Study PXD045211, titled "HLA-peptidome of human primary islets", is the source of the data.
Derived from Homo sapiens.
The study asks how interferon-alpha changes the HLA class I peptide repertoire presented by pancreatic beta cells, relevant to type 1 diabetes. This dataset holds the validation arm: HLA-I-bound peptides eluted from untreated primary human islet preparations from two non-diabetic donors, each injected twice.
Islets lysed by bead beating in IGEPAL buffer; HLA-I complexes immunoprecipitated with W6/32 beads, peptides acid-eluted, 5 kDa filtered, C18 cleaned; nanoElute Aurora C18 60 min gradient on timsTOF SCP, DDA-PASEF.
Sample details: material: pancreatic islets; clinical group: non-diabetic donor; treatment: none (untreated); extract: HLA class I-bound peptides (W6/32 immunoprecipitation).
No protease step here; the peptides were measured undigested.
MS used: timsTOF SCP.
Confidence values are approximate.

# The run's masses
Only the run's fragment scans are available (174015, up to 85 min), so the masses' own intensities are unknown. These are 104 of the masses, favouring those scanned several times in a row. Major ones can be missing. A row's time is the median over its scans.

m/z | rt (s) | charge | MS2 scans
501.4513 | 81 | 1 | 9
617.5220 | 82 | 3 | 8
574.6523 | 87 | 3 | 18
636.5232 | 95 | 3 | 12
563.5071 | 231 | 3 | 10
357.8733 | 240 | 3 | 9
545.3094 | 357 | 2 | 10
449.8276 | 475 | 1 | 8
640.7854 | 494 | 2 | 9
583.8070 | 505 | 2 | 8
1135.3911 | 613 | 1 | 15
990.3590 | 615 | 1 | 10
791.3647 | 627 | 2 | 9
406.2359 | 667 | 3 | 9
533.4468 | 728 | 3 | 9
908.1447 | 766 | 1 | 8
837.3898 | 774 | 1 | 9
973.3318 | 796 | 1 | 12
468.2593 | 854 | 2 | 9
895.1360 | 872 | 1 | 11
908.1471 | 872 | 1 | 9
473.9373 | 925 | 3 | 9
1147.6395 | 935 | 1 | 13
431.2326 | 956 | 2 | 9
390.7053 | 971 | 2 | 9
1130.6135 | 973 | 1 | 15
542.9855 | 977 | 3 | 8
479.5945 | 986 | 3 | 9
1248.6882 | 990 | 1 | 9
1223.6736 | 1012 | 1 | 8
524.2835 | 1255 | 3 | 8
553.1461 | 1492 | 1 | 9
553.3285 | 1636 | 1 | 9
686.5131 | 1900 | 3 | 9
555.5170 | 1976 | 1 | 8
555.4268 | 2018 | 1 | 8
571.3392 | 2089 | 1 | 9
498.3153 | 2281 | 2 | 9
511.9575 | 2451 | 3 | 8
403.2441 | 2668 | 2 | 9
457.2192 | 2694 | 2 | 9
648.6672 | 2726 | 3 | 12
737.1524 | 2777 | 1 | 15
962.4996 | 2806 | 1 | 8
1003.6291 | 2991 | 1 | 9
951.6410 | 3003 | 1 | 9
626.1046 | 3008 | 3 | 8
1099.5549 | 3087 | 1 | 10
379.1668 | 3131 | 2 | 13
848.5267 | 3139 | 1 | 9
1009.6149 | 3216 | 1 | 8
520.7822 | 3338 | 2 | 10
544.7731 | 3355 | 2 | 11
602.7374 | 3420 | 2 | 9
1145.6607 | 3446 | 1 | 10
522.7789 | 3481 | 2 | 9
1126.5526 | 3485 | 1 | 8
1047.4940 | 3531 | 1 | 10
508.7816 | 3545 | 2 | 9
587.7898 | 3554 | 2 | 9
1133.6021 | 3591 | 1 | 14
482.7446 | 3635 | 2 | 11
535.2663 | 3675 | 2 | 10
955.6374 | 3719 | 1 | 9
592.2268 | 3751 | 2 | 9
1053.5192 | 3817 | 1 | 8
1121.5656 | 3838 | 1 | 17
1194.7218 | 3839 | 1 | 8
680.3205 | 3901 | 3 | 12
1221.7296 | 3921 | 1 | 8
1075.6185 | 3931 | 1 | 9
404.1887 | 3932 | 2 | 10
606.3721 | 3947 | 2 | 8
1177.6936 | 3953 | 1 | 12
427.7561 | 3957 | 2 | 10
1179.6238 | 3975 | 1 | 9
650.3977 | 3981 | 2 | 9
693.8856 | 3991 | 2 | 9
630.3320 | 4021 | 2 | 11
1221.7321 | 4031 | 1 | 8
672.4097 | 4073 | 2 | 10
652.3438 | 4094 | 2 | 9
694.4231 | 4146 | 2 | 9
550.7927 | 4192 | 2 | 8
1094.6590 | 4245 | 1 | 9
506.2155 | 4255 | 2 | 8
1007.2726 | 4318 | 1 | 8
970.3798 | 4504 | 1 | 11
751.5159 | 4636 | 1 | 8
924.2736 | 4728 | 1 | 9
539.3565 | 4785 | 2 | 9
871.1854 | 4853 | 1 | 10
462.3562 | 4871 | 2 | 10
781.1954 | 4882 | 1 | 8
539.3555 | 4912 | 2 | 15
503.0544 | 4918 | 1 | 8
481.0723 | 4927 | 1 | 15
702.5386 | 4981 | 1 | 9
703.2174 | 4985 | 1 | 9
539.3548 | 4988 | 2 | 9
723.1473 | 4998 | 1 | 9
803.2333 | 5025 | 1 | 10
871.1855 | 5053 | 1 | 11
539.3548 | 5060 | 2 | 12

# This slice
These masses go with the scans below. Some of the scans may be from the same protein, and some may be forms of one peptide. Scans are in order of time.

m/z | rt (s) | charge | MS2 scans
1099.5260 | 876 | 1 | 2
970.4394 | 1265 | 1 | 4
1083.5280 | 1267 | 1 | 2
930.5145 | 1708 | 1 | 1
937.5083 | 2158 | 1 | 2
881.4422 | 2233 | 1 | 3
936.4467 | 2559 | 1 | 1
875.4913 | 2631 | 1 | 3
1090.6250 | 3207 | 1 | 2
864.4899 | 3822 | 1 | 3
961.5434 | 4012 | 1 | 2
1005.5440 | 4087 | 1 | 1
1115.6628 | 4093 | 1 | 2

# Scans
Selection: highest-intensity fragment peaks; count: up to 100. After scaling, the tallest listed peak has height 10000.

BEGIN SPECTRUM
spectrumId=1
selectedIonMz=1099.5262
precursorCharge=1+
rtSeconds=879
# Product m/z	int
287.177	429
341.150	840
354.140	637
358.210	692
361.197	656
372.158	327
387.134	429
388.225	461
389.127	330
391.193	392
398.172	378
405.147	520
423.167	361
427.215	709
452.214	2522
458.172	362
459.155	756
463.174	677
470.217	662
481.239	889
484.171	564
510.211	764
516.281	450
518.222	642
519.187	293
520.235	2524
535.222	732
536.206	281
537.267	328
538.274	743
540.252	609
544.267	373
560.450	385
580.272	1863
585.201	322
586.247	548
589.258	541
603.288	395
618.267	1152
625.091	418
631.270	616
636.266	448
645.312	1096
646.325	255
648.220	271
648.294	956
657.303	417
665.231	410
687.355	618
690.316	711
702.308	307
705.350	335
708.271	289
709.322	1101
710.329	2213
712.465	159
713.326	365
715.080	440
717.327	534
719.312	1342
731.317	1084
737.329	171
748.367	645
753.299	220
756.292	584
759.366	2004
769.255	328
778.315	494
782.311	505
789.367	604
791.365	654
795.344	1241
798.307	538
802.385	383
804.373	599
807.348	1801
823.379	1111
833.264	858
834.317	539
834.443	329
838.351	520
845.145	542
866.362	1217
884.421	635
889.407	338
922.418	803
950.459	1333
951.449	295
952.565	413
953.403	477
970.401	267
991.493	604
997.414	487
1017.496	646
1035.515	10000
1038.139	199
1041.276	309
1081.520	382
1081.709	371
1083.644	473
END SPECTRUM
Best candidate: IYNEQM[Oxidation]ASK
Assignment confidence: firm
Other possibilities: none close
Interpreted peaks:
b3 391.193
y4 452.214
y5-CH4SO 516.281
b4 520.235
y5 580.272
b5-NH3 631.270
y6-CH4SO 645.312
y6-CH4SO isotope 646.325
b5 648.294
y6 709.322
y7-CH4SO 759.366
b6-NH3 778.315
b6 795.344
b7 866.362
b8-CH4SO 889.407
y8-CH4SO 922.418
b8 953.403
p-CH4SO 1035.515

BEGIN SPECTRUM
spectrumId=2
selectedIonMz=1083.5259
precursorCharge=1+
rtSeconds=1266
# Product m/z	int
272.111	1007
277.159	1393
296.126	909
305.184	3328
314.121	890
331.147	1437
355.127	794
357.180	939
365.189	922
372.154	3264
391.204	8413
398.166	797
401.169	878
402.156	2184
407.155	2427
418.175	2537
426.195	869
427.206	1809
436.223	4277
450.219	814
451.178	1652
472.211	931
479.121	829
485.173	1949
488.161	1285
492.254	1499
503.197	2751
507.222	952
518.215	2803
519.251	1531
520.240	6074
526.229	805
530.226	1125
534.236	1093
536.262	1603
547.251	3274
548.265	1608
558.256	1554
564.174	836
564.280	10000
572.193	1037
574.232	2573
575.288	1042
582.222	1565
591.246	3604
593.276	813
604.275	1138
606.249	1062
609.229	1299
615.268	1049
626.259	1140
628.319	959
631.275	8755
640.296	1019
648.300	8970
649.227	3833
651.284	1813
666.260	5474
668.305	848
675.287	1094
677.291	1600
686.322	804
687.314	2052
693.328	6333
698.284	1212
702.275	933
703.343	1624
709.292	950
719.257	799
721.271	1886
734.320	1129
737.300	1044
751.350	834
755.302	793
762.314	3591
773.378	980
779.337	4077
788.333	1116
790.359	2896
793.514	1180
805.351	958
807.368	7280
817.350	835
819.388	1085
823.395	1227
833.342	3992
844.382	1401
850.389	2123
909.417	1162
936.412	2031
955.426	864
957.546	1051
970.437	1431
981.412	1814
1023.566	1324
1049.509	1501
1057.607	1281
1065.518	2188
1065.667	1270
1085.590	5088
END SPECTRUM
Relative to scan 1, this peptide measures about 16.00 Da lighter. The peaks in common include scan 1's b4 and b5. Shifted by that mass: scan 1's b6 to 779.337, y4 to 436.223, y5 to 564.280, y6 to 693.328.
Best candidate: IYNEQMASK
Assignment confidence: firm
Other possibilities: none close
Interpreted peaks:
b2 277.159
y3 305.184
internal QMA 331.147
internal NEQ 372.154
b3 391.204
internal YNE 407.155
internal QMAS 418.175
y4 436.223
a4 492.254
internal NEQM 503.197
b4 520.240
y5-NH3 547.251
y5 564.280
b5-NH3 631.275
b5 648.300
y6 693.328
a6 751.350
b6-NH3 762.314
b6 779.337
y7-NH3 790.359
y7 807.368
b7-NH3 833.342
b7 850.389
y8 970.437
p-H2O 1065.518

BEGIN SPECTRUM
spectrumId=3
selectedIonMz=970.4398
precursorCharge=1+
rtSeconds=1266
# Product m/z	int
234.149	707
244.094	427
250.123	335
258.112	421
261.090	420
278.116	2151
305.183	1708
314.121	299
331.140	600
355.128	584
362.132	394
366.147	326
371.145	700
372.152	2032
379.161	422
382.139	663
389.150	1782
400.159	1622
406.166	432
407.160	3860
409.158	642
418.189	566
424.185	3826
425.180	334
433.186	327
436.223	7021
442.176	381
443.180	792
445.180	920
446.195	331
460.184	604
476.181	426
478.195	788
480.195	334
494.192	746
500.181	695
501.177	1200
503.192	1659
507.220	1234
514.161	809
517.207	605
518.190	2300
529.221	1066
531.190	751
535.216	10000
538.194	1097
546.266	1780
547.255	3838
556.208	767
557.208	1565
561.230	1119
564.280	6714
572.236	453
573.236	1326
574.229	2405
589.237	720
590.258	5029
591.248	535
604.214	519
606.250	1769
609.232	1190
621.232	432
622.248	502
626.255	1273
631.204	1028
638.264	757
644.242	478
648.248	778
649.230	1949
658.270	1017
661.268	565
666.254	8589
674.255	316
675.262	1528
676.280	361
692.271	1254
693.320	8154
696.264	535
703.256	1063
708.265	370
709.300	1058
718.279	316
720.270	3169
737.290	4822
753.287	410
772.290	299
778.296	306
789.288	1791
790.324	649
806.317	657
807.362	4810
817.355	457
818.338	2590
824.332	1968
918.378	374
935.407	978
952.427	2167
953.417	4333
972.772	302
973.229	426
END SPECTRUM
Compared with scan 2, the neutral mass is about 113.09 Da lighter. Shared peaks include scan 2's y3, y4, y5, y6 and y7. Shifted by that mass: that scan's b3 to 278.116 (b2 here), b4 to 407.160 (b3 here), b5 to 535.216 (b4 here), b6 to 666.254 (b5 here), b7 to 737.290 (b6 here).
Best candidate: YNEQMASK
Assignment confidence: firm
Other possibilities: none close
Interpreted peaks:
y2 234.149
internal NE 244.094
a2 250.123
internal EQ 258.112
b2 278.116
y3 305.183
internal QMA 331.140
internal EQM-H2O 371.145
internal NEQ 372.152
a3 379.161
internal EQM 389.150
b3 407.160
y4 436.223
internal EQMA 460.184
internal NEQM 503.192
a4 507.220
b4-H2O 517.207
b4-NH3 518.190
b4 535.216
y5-H2O 546.266
y5-NH3 547.255
y5 564.280
a5 638.264
b5-H2O 648.248
b5-NH3 649.230
b5 666.254
y6-NH3 676.280
y6 693.320
a6 709.300
b6-NH3 720.270
b6 737.290
y7-NH3 790.324
b7-H2O 806.317
y7 807.362
b7 824.332
p-H2O 952.427
p-NH3 953.417

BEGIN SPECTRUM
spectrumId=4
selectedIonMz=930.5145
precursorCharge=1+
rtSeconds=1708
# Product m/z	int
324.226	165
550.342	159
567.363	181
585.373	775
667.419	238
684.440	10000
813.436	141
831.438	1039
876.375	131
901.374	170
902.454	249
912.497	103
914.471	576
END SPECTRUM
Best candidate: MDPIISRV
Assignment confidence: good
Other possibilities: none close
Interpreted peaks:
internal PII 324.226
internal PIISR 567.363
y6-NH3 667.419
y6 684.440
b7 813.436
p-H2O 912.497

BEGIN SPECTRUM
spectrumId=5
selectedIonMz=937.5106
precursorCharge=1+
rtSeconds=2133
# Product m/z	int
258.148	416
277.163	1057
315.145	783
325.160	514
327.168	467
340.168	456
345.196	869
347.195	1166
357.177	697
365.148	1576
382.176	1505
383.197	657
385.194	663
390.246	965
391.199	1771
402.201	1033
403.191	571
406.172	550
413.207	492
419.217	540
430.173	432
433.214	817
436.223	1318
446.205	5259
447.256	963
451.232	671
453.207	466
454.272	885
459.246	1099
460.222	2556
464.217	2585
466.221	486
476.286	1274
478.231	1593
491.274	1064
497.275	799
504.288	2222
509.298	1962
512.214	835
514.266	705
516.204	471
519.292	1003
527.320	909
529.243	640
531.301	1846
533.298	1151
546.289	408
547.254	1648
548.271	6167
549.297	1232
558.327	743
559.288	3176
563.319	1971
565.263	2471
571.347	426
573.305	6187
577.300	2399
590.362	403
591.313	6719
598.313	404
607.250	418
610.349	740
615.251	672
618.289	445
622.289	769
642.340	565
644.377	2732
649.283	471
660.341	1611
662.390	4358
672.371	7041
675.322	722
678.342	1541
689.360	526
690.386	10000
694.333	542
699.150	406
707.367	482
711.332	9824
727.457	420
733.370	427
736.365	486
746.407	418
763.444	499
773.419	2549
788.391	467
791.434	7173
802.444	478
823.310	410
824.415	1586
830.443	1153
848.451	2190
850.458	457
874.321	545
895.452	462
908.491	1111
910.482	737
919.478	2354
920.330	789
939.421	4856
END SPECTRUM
Best candidate: IIYGGSVTGA
Assignment confidence: firm
Other possibilities: none close
Interpreted peaks:
internal VTG 258.148
y4 347.195
internal YGGS 365.148
b3 390.246
internal IYGG 391.199
b4 447.256
a5 476.286
b5 504.288
y7 548.271
a6 563.319
b6-H2O 573.305
b6 591.313
a7 662.390
b7-H2O 672.371
b7 690.386
y8 711.332
a8 763.444
b8-H2O 773.419
b8 791.434
y9 824.415
b9-H2O 830.443
b9 848.451
p-H2O 919.478

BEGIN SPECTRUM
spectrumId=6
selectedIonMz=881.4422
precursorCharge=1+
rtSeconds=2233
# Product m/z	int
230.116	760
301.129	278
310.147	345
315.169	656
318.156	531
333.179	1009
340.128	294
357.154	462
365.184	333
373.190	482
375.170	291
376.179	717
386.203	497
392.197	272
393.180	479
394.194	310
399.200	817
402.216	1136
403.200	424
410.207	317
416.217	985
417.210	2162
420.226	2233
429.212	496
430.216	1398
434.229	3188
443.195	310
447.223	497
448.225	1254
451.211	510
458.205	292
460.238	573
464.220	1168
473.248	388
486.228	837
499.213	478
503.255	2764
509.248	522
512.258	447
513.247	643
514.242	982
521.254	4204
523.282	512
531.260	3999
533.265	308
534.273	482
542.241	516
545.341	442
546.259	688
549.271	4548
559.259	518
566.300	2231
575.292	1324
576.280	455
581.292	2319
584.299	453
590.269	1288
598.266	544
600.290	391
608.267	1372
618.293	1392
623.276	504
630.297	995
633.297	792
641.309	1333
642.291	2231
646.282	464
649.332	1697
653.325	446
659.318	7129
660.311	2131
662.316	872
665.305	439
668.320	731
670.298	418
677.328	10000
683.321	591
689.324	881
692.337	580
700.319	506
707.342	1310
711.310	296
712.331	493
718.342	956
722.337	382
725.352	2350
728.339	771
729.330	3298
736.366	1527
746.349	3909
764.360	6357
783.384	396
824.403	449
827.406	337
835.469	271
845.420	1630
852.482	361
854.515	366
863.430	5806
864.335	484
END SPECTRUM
Best candidate: GVGSFTQSV
Assignment confidence: firm
Other possibilities: none close
Interpreted peaks:
internal TQ 230.116
y3-H2O 315.169
y3 333.179
internal GSFT 393.180
y4-H2O 416.217
y4-NH3 417.210
a5 420.226
b5-H2O 430.216
y4 434.229
b5 448.225
internal SFTQ 464.220
b6-H2O 531.260
b6 549.271
y5 581.292
a7 649.332
b7-H2O 659.318
b7-NH3 660.311
y6 668.320
b7 677.328
y7-H2O 707.342
y7 725.352
a8 736.366
b8-H2O 746.349
b8 764.360
y8 824.403
p-H2O 863.430

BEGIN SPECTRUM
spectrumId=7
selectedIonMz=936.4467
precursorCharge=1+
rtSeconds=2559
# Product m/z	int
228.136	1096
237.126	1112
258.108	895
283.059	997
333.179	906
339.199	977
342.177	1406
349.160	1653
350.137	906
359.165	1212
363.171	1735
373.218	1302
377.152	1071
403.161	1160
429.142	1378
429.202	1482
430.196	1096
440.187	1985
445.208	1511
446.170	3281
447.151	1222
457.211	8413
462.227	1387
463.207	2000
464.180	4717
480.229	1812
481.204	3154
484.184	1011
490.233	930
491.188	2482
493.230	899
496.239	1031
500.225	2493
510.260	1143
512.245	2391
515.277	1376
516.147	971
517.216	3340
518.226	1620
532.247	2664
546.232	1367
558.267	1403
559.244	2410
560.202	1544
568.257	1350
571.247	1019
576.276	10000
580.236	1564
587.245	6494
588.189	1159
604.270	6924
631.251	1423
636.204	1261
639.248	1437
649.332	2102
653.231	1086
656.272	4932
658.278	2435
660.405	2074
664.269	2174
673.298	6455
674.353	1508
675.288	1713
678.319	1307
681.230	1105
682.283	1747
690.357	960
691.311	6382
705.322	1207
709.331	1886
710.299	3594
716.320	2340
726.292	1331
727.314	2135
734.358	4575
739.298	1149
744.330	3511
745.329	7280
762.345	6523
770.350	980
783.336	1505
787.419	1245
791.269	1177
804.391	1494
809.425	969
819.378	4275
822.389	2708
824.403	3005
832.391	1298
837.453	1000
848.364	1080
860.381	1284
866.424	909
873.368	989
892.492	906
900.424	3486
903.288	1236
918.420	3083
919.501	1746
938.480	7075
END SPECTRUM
Best candidate: NINDFSAGV
Assignment confidence: firm
Other possibilities: none close
Interpreted peaks:
b2 228.136
y4 333.179
b3 342.177
internal DFS 350.137
internal FSAG 363.171
internal NDF 377.152
b4-NH3 440.187
b4 457.211
y5-H2O 462.227
internal NDFS 464.180
y5 480.229
internal INDF 490.233
a5 576.276
b5-NH3 587.245
b5 604.270
b6-H2O 673.298
b6 691.311
y7 709.331
a7 734.358
b7-H2O 744.330
b7-NH3 745.329
b7 762.345
y8-H2O 804.391
b8 819.378
y8 822.389
p-H2O 918.420

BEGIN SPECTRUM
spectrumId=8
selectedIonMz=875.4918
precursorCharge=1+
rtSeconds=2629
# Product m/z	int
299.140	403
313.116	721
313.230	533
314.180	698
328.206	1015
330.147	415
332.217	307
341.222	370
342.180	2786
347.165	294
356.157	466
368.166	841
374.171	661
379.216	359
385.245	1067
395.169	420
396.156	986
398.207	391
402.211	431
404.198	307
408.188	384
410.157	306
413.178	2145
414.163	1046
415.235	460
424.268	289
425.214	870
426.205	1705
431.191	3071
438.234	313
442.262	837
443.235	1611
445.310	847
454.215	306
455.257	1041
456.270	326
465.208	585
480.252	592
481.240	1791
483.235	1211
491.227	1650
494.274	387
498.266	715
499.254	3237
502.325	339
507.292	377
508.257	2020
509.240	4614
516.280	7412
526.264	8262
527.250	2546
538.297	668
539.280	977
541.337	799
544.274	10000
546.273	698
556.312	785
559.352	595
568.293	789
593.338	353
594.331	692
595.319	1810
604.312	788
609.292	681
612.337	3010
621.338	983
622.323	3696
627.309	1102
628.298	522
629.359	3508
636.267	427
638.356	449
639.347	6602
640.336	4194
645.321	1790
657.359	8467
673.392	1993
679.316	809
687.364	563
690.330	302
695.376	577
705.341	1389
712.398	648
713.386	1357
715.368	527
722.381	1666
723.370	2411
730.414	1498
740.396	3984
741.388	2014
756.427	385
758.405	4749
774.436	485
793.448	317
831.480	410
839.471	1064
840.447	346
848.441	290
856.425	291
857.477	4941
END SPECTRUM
Best candidate: TTNGGILTV
Assignment confidence: firm
Other possibilities: none close
Interpreted peaks:
internal TNGG 330.147
y3 332.217
internal GGIL 341.222
internal NGGI 342.180
b4-H2O 356.157
b4 374.171
internal GILT 385.245
b5-H2O 413.178
b5-NH3 414.163
b5 431.191
y4 445.310
y5 502.325
a6 516.280
b6-H2O 526.264
b6-NH3 527.250
y6-H2O 541.337
b6 544.274
y6 559.352
a7 629.359
b7-H2O 639.347
b7-NH3 640.336
b7 657.359
y7 673.392
a8 730.414
b8-H2O 740.396
b8-NH3 741.388
y8-H2O 756.427
b8 758.405
y8 774.436
p-H2O 857.477

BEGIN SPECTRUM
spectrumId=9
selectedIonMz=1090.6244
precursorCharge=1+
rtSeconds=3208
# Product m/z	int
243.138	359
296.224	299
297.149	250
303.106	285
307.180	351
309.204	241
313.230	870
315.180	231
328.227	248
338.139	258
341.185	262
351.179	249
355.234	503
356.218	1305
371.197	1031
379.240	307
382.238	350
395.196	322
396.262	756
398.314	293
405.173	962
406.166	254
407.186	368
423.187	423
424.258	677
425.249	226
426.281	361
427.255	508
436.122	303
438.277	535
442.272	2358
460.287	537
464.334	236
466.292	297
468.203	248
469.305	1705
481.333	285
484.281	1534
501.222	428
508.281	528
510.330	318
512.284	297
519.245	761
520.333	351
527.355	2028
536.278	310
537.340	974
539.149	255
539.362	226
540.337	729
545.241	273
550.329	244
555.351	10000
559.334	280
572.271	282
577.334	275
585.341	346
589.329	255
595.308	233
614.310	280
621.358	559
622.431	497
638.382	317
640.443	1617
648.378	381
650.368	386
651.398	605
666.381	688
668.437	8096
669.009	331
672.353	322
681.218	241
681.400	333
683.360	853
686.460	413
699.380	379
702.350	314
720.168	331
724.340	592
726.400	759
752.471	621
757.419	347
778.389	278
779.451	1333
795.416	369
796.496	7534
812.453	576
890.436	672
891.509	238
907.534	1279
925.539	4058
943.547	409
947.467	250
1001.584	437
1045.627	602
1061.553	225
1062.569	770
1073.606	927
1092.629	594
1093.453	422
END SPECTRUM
Best candidate: KAIELLQEF
Assignment confidence: good
Other possibilities: none close
Interpreted peaks:
internal IE 243.138
b3 313.230
internal LLQ 355.234
internal IEL 356.218
internal LQE 371.197
y3-H2O 405.173
y3 423.187
b4-H2O 424.258
b4-NH3 425.249
internal AIEL 427.255
b4 442.272
internal IELL 469.305
internal ELLQ 484.281
y4-NH3 519.245
a5 527.355
y4 536.278
b5-H2O 537.340
b5 555.351
a6 640.443
b6-NH3 651.398
b6 668.437
y6 778.389
b7-NH3 779.451
b7 796.496
y7 891.509
b8-H2O 907.534
b8 925.539
p-NH3 1073.606

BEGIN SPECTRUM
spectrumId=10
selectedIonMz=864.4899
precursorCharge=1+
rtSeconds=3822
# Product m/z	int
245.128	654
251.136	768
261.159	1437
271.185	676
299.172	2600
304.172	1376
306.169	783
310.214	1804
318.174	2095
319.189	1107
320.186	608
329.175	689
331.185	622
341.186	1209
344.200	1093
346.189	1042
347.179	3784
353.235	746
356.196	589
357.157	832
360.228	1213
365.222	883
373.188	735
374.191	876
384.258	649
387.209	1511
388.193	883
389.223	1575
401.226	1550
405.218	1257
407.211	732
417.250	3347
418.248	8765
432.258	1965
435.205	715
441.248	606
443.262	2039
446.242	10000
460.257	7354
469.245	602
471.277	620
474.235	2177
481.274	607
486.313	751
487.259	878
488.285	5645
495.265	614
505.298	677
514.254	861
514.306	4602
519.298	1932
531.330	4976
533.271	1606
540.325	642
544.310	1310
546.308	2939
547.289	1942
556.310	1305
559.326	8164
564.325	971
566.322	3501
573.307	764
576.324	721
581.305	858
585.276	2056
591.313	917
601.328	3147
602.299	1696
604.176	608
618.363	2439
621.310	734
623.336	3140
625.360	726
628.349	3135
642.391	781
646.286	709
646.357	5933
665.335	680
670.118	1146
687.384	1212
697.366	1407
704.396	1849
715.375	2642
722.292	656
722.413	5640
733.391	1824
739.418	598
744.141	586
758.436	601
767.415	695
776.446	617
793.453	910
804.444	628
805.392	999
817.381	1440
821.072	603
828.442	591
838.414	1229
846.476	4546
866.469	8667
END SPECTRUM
Best candidate: AAVGFLSSL
Assignment confidence: firm
Other possibilities: none close
Interpreted peaks:
b4 299.172
internal VGF 304.172
y3 306.169
internal GFLS 405.218
internal VGFL 417.250
a5 418.248
b5 446.242
a6 531.330
b6 559.326
y5 566.322
a7 618.363
y6 623.336
b7-H2O 628.349
b7 646.357
y7-H2O 704.396
b8-H2O 715.375
y7 722.413
b8 733.391
y8 793.453
p-H2O 846.476

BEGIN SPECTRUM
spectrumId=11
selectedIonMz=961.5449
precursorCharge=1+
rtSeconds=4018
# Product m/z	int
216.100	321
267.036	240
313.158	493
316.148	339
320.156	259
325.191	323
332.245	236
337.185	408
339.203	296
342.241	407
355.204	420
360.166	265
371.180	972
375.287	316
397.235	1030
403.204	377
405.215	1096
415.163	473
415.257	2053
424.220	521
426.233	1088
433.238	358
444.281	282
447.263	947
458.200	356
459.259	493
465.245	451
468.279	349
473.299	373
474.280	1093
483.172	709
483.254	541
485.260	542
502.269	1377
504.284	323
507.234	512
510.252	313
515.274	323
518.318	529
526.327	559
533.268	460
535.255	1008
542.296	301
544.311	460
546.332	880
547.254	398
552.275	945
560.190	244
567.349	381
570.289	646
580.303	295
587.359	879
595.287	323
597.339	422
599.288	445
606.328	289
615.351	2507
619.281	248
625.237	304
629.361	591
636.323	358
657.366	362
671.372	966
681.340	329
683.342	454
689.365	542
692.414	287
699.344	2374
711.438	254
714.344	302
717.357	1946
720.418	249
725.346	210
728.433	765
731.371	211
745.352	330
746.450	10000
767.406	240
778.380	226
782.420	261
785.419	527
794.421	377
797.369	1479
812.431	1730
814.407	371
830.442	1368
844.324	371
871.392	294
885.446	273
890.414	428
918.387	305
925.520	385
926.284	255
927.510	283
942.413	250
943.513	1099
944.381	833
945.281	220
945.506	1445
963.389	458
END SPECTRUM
Best candidate: SQPLGSFLI
Assignment confidence: firm
Other possibilities: none close
Interpreted peaks:
b2 216.100
b3 313.158
internal QPL 339.203
internal PLGS 355.204
internal LGSF 405.215
b4 426.233
b5-H2O 465.245
b5 483.254
internal PLGSF 502.269
a6 542.296
b6-H2O 552.275
b6 570.289
internal PLGSFL 615.351
a7 689.365
b7-H2O 699.344
b7 717.357
y7-H2O 728.433
y7 746.450
b8-H2O 812.431
b8 830.442
p-H2O 943.513

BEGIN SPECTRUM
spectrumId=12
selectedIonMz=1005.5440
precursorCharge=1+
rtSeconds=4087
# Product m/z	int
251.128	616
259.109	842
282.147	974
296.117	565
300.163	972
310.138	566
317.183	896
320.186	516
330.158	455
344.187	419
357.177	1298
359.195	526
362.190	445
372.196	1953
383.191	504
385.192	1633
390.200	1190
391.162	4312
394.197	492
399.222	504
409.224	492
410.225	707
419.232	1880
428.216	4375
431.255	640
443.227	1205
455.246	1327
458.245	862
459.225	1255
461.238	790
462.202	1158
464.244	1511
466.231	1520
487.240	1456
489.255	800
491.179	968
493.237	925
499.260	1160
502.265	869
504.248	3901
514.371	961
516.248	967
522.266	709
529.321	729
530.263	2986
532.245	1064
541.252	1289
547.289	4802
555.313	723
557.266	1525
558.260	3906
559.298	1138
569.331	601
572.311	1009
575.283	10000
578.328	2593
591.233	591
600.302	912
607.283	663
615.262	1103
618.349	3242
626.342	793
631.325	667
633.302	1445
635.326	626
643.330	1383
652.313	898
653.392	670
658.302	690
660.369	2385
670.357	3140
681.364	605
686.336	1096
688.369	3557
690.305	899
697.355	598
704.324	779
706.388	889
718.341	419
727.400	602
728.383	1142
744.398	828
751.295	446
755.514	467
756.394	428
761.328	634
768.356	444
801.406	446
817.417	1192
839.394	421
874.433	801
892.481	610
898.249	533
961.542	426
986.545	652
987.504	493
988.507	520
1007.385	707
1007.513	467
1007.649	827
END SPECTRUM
Best candidate: ALDQFLEGI
Assignment confidence: firm
Other possibilities: none close
Interpreted peaks:
b3 300.163
internal LDQ 357.177
internal FLE-H2O 372.196
internal FLE 390.200
internal DQF 391.162
b4 428.216
y4 431.255
internal LDQF 504.248
a5 547.289
b5-H2O 557.266
b5-NH3 558.260
b5 575.283
y5 578.328
a6 660.369
b6-H2O 670.357
b6 688.369
y6 706.388
b7 817.417
b8 874.433
p-H2O 987.504
p-NH3 988.507

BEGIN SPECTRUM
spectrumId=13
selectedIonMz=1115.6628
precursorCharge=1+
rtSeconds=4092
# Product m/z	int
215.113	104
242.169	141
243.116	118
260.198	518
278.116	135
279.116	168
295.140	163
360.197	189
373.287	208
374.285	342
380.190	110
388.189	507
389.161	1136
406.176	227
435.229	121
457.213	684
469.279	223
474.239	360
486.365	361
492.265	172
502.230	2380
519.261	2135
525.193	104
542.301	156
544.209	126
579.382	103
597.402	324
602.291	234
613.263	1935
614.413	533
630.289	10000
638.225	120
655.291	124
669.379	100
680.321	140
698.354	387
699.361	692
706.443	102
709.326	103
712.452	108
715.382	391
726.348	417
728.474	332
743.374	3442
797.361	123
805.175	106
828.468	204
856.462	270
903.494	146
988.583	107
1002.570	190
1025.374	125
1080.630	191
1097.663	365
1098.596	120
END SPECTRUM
Best candidate: [Gln->pyro-Glu]-QLYNQIIKL
Assignment confidence: firm
Other possibilities: none close
Interpreted peaks:
y2 260.198
internal YN 278.116
a3 360.197
y3 373.287
b3 388.189
internal YNQ 406.176
internal NQII 469.279
a4 474.239
y4 486.365
b4 502.230
internal LYNQ 519.261
y5-NH3 597.402
a5 602.291
b5-NH3 613.263
b5 630.289
a6 715.382
b6-NH3 726.348
y6 728.474
b6 743.374
a7 828.468
b7 856.462

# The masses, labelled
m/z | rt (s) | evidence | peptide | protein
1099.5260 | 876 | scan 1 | IYNEQM[Oxidation]ASK | TMT1A
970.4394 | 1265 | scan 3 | YNEQMASK | TMT1A
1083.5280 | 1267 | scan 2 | IYNEQMASK | TMT1A
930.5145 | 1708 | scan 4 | MDPIISRV | BTG2
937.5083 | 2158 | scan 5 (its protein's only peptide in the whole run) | IIYGGSVTGA | TPI1 (rests on one peptide)
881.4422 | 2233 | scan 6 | GVGSFTQSV | ZNFX1
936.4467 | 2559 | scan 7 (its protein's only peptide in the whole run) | NINDFSAGV | GLUL (rests on one peptide)
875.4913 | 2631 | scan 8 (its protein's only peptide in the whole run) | TTNGGILTV | FYTTD1 (rests on one peptide)
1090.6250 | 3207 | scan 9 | KAIELLQEF | SRP72
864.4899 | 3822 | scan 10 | AAVGFLSSL | BTG2
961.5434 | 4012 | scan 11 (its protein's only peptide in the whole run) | SQPLGSFLI | HSH2D (rests on one peptide)
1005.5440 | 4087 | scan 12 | ALDQFLEGI | ZNFX1
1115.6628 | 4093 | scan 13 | [Gln->pyro-Glu]-QLYNQIIKL | SRP72

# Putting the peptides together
- Scans 1, 2 and 3: 2 peptides of Thiol S-methyltransferase TMT1A (TMT1A, Q9H8H3). These scans cover residues 46-54 of its 244 residues.
- Scans 4 and 10: 2 peptides of Protein BTG2 (BTG2, P78543). These scans cover residues 15-23 and 74-81 of its 158 residues.
- Scans 6 and 12: 2 peptides of NFX1-type zinc finger-containing protein 1 (ZNFX1, Q9P2E3). These scans cover residues 661-669 and 789-797 of its 1918 residues.
- Scans 9 and 13: 2 peptides of Signal recognition particle subunit SRP72 (SRP72, O76094). These scans cover residues 247-255 and 356-364 of its 671 residues.